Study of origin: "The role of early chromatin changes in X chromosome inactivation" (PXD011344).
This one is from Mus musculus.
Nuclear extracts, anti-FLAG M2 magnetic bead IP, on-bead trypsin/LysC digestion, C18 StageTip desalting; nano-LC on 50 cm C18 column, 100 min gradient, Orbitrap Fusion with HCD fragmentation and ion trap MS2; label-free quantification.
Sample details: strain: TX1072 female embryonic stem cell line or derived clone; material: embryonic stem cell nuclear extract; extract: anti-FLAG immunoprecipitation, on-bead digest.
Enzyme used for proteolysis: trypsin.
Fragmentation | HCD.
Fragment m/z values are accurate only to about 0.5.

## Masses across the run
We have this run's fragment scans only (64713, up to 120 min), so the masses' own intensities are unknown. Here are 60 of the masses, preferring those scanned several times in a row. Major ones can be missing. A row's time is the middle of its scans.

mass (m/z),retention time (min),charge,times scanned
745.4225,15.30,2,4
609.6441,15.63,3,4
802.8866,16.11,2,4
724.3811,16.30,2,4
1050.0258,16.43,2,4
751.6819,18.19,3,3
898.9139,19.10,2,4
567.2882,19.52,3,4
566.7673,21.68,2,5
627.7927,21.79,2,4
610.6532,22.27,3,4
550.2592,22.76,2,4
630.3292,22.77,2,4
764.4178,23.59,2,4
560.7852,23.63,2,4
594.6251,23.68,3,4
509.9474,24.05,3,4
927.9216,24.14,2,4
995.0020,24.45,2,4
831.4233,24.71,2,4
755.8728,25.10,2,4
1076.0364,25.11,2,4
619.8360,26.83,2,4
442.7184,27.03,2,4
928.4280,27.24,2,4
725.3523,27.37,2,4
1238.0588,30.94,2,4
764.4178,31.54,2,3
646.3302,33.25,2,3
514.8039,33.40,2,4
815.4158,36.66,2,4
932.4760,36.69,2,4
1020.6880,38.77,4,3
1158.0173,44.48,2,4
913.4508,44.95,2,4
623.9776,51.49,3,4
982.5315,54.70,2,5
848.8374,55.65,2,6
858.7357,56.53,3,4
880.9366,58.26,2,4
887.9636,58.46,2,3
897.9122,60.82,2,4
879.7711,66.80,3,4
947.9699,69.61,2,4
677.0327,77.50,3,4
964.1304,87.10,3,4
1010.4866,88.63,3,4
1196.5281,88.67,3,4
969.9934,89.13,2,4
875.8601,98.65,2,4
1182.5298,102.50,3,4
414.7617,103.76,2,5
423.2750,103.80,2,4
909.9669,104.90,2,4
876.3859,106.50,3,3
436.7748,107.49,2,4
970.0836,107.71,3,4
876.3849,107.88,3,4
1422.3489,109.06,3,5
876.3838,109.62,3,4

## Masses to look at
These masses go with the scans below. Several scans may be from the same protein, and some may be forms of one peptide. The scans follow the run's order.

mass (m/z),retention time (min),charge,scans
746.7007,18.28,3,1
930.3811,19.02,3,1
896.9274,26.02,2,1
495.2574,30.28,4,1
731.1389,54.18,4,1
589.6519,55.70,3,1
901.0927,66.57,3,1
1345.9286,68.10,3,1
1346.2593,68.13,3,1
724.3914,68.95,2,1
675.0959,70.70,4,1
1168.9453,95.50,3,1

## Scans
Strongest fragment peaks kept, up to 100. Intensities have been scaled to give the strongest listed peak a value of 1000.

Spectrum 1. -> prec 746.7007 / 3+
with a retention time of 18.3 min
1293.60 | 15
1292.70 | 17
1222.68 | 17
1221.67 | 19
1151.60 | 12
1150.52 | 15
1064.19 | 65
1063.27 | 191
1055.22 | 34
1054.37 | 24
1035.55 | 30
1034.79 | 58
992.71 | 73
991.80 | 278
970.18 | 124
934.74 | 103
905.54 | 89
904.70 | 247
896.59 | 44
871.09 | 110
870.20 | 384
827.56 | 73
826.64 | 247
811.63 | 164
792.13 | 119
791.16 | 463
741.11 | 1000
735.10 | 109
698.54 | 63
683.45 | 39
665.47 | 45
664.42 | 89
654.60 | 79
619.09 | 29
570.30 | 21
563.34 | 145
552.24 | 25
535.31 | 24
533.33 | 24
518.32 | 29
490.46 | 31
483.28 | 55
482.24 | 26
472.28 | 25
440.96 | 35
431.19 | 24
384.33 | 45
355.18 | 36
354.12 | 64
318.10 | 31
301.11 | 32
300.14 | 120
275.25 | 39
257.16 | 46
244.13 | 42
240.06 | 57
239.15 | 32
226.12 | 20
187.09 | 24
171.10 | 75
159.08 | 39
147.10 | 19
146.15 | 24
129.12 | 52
Sequence: QQNESAGSEAQEVIPRPAGNR (0.99)
Fragment assignments: b_2-H2O at 239.15 | b_2-NH3 at 240.06 | b_2 at 257.16 | b_3-NH3 at 354.12 | y_7++ at 384.33 | y_8++ at 440.96 | b_4-H2O at 482.24 | b_4-NH3 at 483.28 | y_9++ at 490.46 | b_5-NH3 at 570.30 | y_11++ at 619.09 | y_12++ at 654.60 | p-H2O+++ at 741.11 | y_15++ at 791.16 | y_16++ at 826.64 | y_17++ at 870.20 | y_18++ at 934.74 | y_19++ at 991.80

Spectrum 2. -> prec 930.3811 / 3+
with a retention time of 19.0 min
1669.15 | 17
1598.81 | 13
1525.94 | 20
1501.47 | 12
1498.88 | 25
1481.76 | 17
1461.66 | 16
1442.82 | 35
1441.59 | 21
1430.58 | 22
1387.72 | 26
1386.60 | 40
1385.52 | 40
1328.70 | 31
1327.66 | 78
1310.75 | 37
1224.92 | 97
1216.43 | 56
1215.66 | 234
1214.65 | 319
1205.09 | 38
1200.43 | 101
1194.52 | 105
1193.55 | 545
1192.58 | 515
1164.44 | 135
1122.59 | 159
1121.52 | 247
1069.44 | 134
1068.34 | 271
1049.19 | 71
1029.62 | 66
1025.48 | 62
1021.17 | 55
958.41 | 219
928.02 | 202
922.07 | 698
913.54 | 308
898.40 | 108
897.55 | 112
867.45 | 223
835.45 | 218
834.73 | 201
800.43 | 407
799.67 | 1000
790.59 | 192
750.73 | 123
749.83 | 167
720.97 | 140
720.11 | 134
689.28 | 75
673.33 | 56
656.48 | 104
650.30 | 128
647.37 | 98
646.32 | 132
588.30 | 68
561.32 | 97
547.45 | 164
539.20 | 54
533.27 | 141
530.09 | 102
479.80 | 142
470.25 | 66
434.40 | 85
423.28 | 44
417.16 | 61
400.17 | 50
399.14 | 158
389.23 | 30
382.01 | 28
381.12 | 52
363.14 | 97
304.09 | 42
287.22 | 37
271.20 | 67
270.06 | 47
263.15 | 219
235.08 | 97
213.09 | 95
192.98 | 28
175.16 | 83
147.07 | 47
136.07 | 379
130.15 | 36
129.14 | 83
Sequence: LRADSENDGYAPDGEMSDSESEASEK (0.99)
Fragment assignments: y_1-H2O at 129.14 | imm(Y) at 136.07 | y_1 at 147.07 | b_2 at 270.06 | y_3 at 363.14 | y_4-NH3 at 417.16 | y_4 at 434.40 | b_9++ at 479.80 | b_10++ at 561.32 | y_6 at 650.30 | y_15++ at 799.67 | y_16++ at 834.73 | b_9 at 958.41 | y_10 at 1068.34 | y_10 M+1 at 1069.44 | b_10 at 1121.52 | b_10 M+1 at 1122.59 | a_11 at 1164.44 | b_11 at 1192.58 | b_23-H2O++ at 1205.09 | y_23++ at 1224.92 | y_13 at 1385.52 | b_13-H2O at 1386.60 | b_13-H2O M+1 at 1387.72 | b_14 at 1461.66

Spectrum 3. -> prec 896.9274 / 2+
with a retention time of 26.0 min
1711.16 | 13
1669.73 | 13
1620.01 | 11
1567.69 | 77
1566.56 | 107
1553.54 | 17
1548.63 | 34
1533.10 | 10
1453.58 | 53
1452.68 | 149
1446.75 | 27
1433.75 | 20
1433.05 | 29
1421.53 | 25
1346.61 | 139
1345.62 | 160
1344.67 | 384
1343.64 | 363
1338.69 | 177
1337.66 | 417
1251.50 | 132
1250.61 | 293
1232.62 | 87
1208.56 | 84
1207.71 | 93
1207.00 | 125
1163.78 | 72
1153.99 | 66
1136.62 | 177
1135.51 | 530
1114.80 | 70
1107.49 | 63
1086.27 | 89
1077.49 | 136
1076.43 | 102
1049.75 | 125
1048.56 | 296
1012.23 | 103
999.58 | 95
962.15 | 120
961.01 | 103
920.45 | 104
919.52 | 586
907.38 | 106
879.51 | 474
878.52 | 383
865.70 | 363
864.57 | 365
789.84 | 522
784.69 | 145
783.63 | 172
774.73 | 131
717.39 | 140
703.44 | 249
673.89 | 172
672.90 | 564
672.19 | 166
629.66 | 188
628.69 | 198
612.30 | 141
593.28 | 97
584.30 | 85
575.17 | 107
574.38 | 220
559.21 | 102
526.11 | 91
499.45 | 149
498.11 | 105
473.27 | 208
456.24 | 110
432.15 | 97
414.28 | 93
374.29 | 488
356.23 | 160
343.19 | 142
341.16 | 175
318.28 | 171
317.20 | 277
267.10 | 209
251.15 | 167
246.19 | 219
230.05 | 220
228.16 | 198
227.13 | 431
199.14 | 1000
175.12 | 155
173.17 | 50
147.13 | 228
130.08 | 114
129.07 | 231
Sequence: IINDSDSESEETVQVK (0.99)
Fragment assignments: y_1-H2O at 129.07 | y_1 at 147.13 | a_2 at 199.14 | b_2 at 227.13 | y_2 at 246.19 | b_3 at 341.16 | y_3-H2O at 356.23 | y_3 at 374.29 | b_4 at 456.24 | y_4 at 473.27 | y_5 at 574.38 | y_6 at 703.44 | a_7 at 717.39 | y_8 at 919.52 | y_8 M+1 at 920.45 | y_9 at 1048.56 | y_9 M+1 at 1049.75 | y_10 at 1135.51 | y_10 M+1 at 1136.62 | y_11-H2O at 1232.62 | y_11 at 1250.61 | y_11 M+1 at 1251.50 | y_12 at 1337.66 | y_12 M+1 at 1338.69 | y_13 at 1452.68 | y_13 M+1 at 1453.58 | y_14-H2O at 1548.63 | y_14 at 1566.56 | y_14 M+1 at 1567.69

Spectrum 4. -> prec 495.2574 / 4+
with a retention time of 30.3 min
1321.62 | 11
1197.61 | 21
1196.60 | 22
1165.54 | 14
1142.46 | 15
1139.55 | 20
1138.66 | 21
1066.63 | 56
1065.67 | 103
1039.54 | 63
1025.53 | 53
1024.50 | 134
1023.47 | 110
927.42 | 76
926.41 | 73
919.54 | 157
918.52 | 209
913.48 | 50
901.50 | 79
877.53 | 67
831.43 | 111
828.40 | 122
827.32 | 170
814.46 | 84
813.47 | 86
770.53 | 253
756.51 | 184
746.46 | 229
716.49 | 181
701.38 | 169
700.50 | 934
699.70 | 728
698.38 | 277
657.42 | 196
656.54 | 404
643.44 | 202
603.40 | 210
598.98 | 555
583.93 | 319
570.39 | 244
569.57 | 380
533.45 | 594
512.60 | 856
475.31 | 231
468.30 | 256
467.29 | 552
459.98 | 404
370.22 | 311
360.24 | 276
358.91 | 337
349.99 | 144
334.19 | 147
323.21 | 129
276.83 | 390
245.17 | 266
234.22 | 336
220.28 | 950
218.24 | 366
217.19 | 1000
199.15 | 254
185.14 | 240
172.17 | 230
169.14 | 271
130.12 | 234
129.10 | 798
Sequence: SGKPPISDMFSDLKDGRK (0.99)
Fragment assignments: y_1-H2O at 129.10 | b_5++ at 234.22 | a_3 at 245.17 | b_7++ at 334.19 | y_6++ at 358.91 | y_3 at 360.24 | b_4 at 370.22 | y_8++ at 459.98 | b_5 at 467.29 | y_4 at 475.31 | y_9++ at 533.45 | y_15+++ at 569.57 | y_10++ at 598.98 | y_5 at 603.40 | y_11++ at 656.54 | y_6-H2O at 698.38 | y_12++ at 699.70 | y_6 at 716.49 | y_13++ at 756.51 | y_7-H2O at 813.47 | y_7 at 831.43 | y_8-NH3 at 901.50 | b_9 at 913.48 | y_8 at 918.52 | y_8 M+1 at 919.54 | y_9 at 1065.67 | y_9 M+1 at 1066.63 | y_10 at 1196.60 | y_10 M+1 at 1197.61

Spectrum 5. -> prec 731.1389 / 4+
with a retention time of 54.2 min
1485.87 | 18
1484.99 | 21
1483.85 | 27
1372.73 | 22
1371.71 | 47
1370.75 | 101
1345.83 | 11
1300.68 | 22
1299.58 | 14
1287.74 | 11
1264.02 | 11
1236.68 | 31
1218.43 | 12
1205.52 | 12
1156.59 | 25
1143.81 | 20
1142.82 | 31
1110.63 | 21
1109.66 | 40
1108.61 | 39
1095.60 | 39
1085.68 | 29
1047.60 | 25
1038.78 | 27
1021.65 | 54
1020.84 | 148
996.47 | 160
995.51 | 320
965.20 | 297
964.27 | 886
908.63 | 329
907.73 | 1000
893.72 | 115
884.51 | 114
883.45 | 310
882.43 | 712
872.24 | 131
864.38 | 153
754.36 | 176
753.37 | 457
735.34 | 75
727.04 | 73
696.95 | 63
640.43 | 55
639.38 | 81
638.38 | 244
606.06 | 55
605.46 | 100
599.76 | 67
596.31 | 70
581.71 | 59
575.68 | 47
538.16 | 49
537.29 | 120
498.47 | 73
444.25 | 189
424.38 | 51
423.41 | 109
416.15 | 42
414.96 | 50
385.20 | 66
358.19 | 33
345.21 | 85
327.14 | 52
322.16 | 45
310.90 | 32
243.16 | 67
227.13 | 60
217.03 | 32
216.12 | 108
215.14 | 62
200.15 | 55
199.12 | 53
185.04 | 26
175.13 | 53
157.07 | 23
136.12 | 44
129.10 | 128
Sequence: SKEVPVKEKPSFELSGALLEDTNTFR (0.99)
Fragment assignments: y_1-H2O at 157.07 | y_1 at 175.13 | b_2-NH3 at 199.12 | b_2 at 216.12 | y_2 at 322.16 | b_3-H2O at 327.14 | b_3 at 345.21 | y_3 at 423.41 | b_4 at 444.25 | y_8++ at 498.47 | y_4 at 537.29 | y_4 M+1 at 538.16 | b_11++ or b_17+++ at 605.46 | y_5 at 638.38 | y_5 M+1 at 639.38 | b_6 at 640.43 | y_6-H2O at 735.34 | y_6 at 753.37 | y_6 M+1 at 754.36 | y_7-H2O at 864.38 | b_16++ at 872.24 | y_7 at 882.43 | y_7 M+1 at 883.45 | b_17++ at 907.73 | b_18++ at 964.27 | y_8 at 995.51 | y_8 M+1 at 996.47 | b_19++ at 1020.84 | y_9 at 1108.61 | b_21++ at 1142.82 | y_11 at 1236.68 | b_24++ at 1300.68 | b_13 at 1485.87

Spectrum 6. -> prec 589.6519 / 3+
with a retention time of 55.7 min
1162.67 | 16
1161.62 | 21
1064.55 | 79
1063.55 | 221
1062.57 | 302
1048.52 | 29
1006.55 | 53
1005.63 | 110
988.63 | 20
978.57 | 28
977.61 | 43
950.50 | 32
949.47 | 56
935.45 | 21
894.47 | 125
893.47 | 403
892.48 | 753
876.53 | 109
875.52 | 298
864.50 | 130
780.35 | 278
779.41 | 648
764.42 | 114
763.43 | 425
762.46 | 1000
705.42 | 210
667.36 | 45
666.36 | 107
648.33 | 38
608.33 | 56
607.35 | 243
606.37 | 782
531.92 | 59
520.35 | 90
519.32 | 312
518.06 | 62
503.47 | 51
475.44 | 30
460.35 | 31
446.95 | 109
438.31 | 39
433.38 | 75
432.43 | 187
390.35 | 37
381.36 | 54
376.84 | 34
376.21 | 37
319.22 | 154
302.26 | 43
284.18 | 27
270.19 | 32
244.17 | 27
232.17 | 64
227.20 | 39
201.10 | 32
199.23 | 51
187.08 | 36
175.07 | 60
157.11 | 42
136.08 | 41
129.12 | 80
Sequence: YRSDGSLLLGVSSLSGR (0.99)
Fragment assignments: y_1-H2O at 157.11 | y_1 at 175.07 | y_2 at 232.17 | y_3 at 319.22 | y_4 at 432.43 | y_4 M+1 at 433.38 | b_8++ at 446.95 | b_9++ at 503.47 | y_5 at 519.32 | y_5 M+1 at 520.35 | b_10++ at 531.92 | y_6 at 606.37 | y_6 M+1 at 607.35 | b_6-H2O at 648.33 | b_6 at 666.36 | b_6 M+1 at 667.36 | y_7 at 705.42 | y_8 at 762.46 | y_8 M+1 at 763.43 | b_7 at 779.41 | b_7 M+1 at 780.35 | a_8 at 864.50 | y_9 at 875.52 | y_9 M+1 at 876.53 | b_8 at 892.48 | b_8 M+1 at 893.47 | y_10 at 988.63 | b_9 at 1005.63 | b_9 M+1 at 1006.55 | b_10 at 1062.57 | b_10 M+1 at 1063.55 | b_11 at 1161.62 | b_11 M+1 at 1162.67

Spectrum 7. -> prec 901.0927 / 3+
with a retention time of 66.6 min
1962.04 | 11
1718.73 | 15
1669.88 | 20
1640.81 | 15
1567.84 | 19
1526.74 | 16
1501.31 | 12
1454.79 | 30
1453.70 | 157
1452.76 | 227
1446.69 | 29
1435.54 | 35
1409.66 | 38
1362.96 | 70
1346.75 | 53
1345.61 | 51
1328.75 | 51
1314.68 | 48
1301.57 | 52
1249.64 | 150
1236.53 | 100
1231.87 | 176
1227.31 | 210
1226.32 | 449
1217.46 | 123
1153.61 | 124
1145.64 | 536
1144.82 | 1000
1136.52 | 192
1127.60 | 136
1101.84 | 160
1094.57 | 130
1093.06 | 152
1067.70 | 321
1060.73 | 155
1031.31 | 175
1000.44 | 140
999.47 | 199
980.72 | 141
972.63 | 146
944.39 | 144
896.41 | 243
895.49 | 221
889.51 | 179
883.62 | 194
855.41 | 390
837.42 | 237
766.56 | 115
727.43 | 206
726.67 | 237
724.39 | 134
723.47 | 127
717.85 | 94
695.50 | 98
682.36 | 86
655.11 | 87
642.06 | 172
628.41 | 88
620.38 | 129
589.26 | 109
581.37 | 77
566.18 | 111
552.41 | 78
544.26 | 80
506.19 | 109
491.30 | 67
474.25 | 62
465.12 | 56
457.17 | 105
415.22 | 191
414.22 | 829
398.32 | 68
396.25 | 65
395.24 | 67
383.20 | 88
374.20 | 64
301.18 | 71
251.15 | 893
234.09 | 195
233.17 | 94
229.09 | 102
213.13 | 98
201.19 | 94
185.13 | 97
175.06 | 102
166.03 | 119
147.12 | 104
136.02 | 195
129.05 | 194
Sequence: LHYPMVEYCIPTTSGEDVRDFTK (0.99)
Fragment assignments: y_1-H2O at 129.05 | imm(Y) at 136.02 | y_1 at 147.12 | b_2-H2O at 233.17 | b_2 at 251.15 | y_6++ at 383.20 | y_3 at 395.24 | b_3 at 414.22 | b_3 M+1 at 415.22 | y_13-H2O++ at 717.85 | b_12++ at 724.39 | y_13++ at 726.67 | p-H2O+++ at 895.49 | b_9 at 1136.52 | y_20++ at 1144.82 | y_10 at 1153.61 | y_21++ at 1226.32 | b_10 at 1249.64 | b_11-H2O at 1328.75 | b_11 at 1346.75 | y_13 at 1452.76 | y_13 M+1 at 1453.70

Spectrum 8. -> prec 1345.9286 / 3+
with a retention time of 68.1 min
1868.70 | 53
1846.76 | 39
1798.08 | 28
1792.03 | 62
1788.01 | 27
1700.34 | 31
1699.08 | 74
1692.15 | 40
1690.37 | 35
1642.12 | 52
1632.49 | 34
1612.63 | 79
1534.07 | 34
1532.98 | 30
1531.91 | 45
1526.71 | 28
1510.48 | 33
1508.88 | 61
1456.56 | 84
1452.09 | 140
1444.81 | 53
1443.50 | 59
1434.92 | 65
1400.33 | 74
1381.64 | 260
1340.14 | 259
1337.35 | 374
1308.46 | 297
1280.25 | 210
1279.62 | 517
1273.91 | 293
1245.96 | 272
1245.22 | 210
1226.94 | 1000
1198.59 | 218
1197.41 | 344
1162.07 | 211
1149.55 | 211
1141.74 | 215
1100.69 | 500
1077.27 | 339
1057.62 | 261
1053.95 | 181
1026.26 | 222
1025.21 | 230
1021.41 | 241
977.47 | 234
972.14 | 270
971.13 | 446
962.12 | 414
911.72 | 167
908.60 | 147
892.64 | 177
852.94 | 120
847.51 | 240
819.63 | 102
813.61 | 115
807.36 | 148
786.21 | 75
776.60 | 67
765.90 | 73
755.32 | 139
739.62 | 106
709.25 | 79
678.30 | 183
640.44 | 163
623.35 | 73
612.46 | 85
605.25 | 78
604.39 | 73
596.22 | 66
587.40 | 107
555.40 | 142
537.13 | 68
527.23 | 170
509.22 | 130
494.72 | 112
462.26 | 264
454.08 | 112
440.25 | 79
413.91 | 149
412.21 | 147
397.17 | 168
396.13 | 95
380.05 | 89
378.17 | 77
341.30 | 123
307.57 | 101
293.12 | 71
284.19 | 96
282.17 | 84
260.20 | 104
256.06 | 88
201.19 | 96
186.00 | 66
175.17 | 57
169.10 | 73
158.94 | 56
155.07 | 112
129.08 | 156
Sequence: LSTGPALDSEYSEEFQEDDTQSEKEQDAVETDAMIK (0.99)
Fragment assignments: y_1-H2O at 129.08 | b_2 at 201.19 | y_2 at 260.20 | b_3-H2O at 284.19 | b_4-H2O at 341.30 | y_4 at 462.26 | b_6-H2O at 509.22 | b_6 at 527.23 | b_7 at 640.44 | y_6 at 678.30 | y_13++ at 739.62 | b_8 at 755.32 | y_7 at 807.36 | y_16++ at 911.72 | y_17++ at 962.12 | b_10 at 971.13 | b_10 M+1 at 972.14 | y_9 at 977.47 | b_19++ at 1057.62 | y_19++ at 1077.27 | y_20++ at 1141.74 | y_32+++ at 1226.94 | b_23++ at 1280.25 | y_35+++ at 1308.46 | p-H2O+++ at 1340.14 | y_25++ at 1452.09 | y_29++ at 1699.08 | b_32++ at 1788.01

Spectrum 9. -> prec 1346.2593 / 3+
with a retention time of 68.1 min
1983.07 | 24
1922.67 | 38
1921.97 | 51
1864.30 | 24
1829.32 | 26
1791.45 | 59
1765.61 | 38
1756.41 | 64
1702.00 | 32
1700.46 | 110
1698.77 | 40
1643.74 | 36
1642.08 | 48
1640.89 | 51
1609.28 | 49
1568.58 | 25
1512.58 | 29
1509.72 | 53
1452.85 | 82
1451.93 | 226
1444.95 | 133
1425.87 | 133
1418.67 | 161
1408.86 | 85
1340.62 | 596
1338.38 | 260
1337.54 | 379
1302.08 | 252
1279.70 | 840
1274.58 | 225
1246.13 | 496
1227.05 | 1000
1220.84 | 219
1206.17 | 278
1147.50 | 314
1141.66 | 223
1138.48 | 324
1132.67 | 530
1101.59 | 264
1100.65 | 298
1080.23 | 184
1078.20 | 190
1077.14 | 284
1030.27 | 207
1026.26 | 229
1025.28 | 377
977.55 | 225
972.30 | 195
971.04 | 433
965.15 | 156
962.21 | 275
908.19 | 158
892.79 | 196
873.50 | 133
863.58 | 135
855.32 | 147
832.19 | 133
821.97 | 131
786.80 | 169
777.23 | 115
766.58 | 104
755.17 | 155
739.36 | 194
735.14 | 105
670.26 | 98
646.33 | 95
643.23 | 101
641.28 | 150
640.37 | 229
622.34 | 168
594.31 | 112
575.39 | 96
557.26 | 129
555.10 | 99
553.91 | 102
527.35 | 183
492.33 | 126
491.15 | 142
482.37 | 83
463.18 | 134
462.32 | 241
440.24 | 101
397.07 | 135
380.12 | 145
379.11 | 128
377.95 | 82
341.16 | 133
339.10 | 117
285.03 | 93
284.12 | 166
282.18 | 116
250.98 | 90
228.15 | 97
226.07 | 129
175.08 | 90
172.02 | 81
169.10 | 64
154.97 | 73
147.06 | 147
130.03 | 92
Against scan 8, this peptide measures about 0.99 Da heavier. Recurring here: scan 8's b_7, y_4, y_9, y_13++, y_17++, y_19++, y_20++ and y_32+++.
Sequence: LSTGPALDSEYSEEFQ(+0.98)EDDTQSEKEQDAVETDAMIK (0.60); or LSTGPALDSEYSEEFQEDDTQSEKEQDAVETDAMIK as its M+1 isotope (0.15); or LSTGPALDSEYSEEFQEDDTQ(+0.98)SEKEQDAVETDAMIK (0.10)
Fragment assignments (top candidate): y_1 at 147.06 | b_3-H2O at 284.12 | b_4-H2O at 341.16 | y_4 at 462.32 | b_6 at 527.35 | b_7-H2O at 622.34 | b_7 at 640.37 | y_13++ at 739.36 | y_17++ at 962.21 | y_9 at 977.55 | y_19++ at 1077.14 | y_20-H2O++ at 1132.67 | y_20++ at 1141.66 | y_21++ at 1206.17 | y_32+++ at 1227.05 | y_33+++ at 1246.13 | y_22++ at 1279.70 | p-H2O+++ at 1340.62 | y_24++ at 1408.86 | y_31++ at 1791.45

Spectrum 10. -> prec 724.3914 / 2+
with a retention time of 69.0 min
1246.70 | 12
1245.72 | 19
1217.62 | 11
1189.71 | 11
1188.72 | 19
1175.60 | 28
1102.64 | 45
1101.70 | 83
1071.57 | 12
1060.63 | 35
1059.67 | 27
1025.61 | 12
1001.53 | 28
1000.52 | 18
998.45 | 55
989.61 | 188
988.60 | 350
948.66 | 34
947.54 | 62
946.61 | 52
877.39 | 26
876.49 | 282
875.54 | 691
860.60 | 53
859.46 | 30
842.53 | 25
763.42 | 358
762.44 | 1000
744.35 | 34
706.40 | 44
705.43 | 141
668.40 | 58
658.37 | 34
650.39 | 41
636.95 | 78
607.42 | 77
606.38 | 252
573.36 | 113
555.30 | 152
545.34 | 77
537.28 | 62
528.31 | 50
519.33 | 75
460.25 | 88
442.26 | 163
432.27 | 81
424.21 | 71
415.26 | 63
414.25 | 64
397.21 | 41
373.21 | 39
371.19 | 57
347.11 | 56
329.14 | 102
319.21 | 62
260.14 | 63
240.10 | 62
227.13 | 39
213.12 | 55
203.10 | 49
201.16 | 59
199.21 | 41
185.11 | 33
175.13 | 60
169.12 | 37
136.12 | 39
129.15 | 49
Against scan 6, this peptide measures about 319.17 Da lighter. Recurring here: scan 6's y_4, y_5, y_6, y_7, y_8, y_9 and y_10. Shifted by that mass: that scan's b_6 to 347.11 (b_4 here), b_7 to 460.25 (b_5 here), b_8 to 573.36 (b_6 here), b_11 to 842.53 (b_9 here).
Sequence: SDGSLLLGVSSLSGR (0.99)
Fragment assignments: b_2-H2O at 185.11 | b_2 at 203.10 | b_3 at 260.14 | b_4-H2O at 329.14 | b_4 at 347.11 | y_4-H2O at 414.25 | y_4 at 432.27 | b_5-H2O at 442.26 | b_5 at 460.25 | y_5 at 519.33 | a_6 at 545.34 | b_6-H2O at 555.30 | b_6 at 573.36 | y_6 at 606.38 | y_6 M+1 at 607.42 | a_7 at 658.37 | b_7-H2O at 668.40 | y_7 at 705.43 | y_7 M+1 at 706.40 | y_8-H2O at 744.35 | y_8 at 762.44 | y_8 M+1 at 763.42 | b_9 at 842.53 | y_9 at 875.54 | y_9 M+1 at 876.49 | y_10 at 988.60 | y_10 M+1 at 989.61 | b_11-H2O at 998.45 | y_11 at 1101.70 | y_11 M+1 at 1102.64

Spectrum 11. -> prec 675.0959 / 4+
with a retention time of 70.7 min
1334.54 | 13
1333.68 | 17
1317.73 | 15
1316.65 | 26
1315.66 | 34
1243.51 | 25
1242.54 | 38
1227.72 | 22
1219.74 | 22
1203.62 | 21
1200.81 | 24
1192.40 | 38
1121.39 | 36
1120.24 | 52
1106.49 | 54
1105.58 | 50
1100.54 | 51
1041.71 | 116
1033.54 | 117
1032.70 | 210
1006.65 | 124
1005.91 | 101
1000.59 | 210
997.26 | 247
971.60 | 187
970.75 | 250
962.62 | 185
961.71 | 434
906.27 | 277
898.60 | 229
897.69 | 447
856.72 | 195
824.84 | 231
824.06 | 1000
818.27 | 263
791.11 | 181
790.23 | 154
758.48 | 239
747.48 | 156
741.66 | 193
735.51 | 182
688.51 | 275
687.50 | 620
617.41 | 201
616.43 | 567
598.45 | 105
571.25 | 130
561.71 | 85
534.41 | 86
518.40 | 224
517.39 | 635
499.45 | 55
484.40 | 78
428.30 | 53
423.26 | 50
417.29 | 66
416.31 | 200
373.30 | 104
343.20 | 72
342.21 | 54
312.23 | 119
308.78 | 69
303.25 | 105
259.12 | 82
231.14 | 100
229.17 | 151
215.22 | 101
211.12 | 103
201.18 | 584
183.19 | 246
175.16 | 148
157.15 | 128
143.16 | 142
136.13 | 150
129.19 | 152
Sequence: EVTEEEAERFIHQVNQAAVTIQR (0.99)
Fragment assignments: y_1-H2O at 157.15 | y_1 at 175.16 | a_2 at 201.18 | b_2-H2O at 211.12 | b_2 at 229.17 | y_4++ at 259.12 | y_2 at 303.25 | y_5++ at 308.78 | b_3-H2O at 312.23 | y_3 at 416.31 | y_3 M+1 at 417.29 | y_4-H2O at 499.45 | y_4 at 517.39 | y_4 M+1 at 518.40 | y_5-H2O at 598.45 | y_5 at 616.43 | y_5 M+1 at 617.41 | y_6 at 687.50 | y_6 M+1 at 688.51 | y_19+++ at 747.48 | y_7 at 758.48 | y_20+++ at 790.23 | b_13-H2O++ at 791.11 | y_21+++ at 824.06 | b_15-H2O++ at 897.69 | b_16-H2O++ at 961.71 | b_16++ at 970.75 | b_17-H2O++ at 997.26 | y_9 at 1000.59 | b_17++ at 1005.91 | b_18-H2O++ at 1032.70 | b_18++ at 1041.71 | y_19++ at 1120.24 | b_10-NH3 at 1203.62 | y_11 at 1227.72 | b_11-H2O at 1315.66 | b_11 at 1333.68 | b_11 M+1 at 1334.54

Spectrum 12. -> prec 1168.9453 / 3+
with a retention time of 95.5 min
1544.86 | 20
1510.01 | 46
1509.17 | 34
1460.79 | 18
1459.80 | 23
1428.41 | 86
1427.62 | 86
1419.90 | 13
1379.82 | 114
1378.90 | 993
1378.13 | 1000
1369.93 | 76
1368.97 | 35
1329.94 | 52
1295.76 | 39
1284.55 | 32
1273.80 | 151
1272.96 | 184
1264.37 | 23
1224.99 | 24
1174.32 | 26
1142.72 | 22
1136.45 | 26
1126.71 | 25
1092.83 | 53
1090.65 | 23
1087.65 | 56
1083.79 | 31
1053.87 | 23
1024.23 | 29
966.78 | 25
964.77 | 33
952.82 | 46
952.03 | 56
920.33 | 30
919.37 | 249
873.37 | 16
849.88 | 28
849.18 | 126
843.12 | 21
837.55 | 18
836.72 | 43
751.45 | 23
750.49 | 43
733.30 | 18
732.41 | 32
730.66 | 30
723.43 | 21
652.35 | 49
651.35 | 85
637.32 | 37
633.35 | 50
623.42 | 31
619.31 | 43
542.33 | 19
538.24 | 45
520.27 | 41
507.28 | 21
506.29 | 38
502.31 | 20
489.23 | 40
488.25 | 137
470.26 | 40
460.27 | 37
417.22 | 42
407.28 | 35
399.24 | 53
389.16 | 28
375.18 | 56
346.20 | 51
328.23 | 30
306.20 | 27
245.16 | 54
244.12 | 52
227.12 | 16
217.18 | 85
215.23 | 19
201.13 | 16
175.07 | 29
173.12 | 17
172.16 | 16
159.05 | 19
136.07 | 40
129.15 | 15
Sequence: MITAAYVPLPTYHNLFPDSMTATQ(+0.98)LLVPSRR (0.50); or MITAAYVPLPTYHN(+0.98)LFPDSMTATQLLVPSRR (0.25)
These differ only in where the modification sits.
Fragment assignments (top candidate): imm(Y) at 136.07 | y_1 at 175.07 | a_2 at 217.18 | b_2 at 245.16 | b_3-H2O at 328.23 | b_3 at 346.20 | b_4-H2O at 399.24 | b_4 at 417.22 | b_5-H2O at 470.26 | b_5 at 488.25 | b_5 M+1 at 489.23 | b_6-H2O at 633.35 | b_6 at 651.35 | b_7-H2O at 732.41 | b_7-H2O M+1 at 733.30 | b_7 at 750.49 | b_7 M+1 at 751.45 | y_22+++ at 849.18 | y_24+++ at 919.37 | y_19++ at 1092.83 | y_22++ at 1272.96 | y_23++ at 1329.94 | y_24++ at 1378.13 | y_25++ at 1427.62

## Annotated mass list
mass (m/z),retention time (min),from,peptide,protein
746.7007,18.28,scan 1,QQNESAGSEAQEVIPRPAGNR,Snip1
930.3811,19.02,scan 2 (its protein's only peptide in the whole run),LRADSENDGYAPDGEMSDSESEASEK,Jade1 (rests on one peptide)
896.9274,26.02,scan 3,IINDSDSESEETVQVK,a variant or close relative of Rfc1
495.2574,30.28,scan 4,SGKPPISDMFSDLKDGRK,Utrn
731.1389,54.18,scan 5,SKEVPVKEKPSFELSGALLEDTNTFR,Snip1
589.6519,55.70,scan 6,YRSDGSLLLGVSSLSGR,Wdr77
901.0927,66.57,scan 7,LHYPMVEYCIPTTSGEDVRDFTK,Utrn
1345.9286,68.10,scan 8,LSTGPALDSEYSEEFQEDDTQSEKEQDAVETDAMIK,Rfc1
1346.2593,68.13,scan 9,LSTGPALDSEYSEEFQ(+0.98)EDDTQSEKEQDAVETDAMIK (modification uncertain),Rfc1
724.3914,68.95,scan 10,SDGSLLLGVSSLSGR,Wdr77
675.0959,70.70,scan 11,EVTEEEAERFIHQVNQAAVTIQR,Cep131
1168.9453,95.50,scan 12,MITAAYVPLPTYHNLFPDSMTATQ(+0.98)LLVPSRR (uncertain),"Rbm39, if the peptide is right"

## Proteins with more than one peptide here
- Scans 1 and 5: 2 peptides of Smad nuclear-interacting protein 1 (Snip1, Q8BIZ6). These scans cover residues 181-227 of its 383 residues.
- Scans 3, 8 and 9: 2 peptides of Replication factor C subunit 1 (Rfc1, P35601) or of its close relatives.
- Scans 4 and 7: 2 peptides of Utrophin (Utrn, E9Q6R7). These scans cover residues 48-65 and 3107-3129 of its 3430 residues.
- Scans 6 and 10: 2 peptides of Methylosome protein WDR77 (Wdr77, Q99J09). These scans cover residues 36-52 of its 342 residues.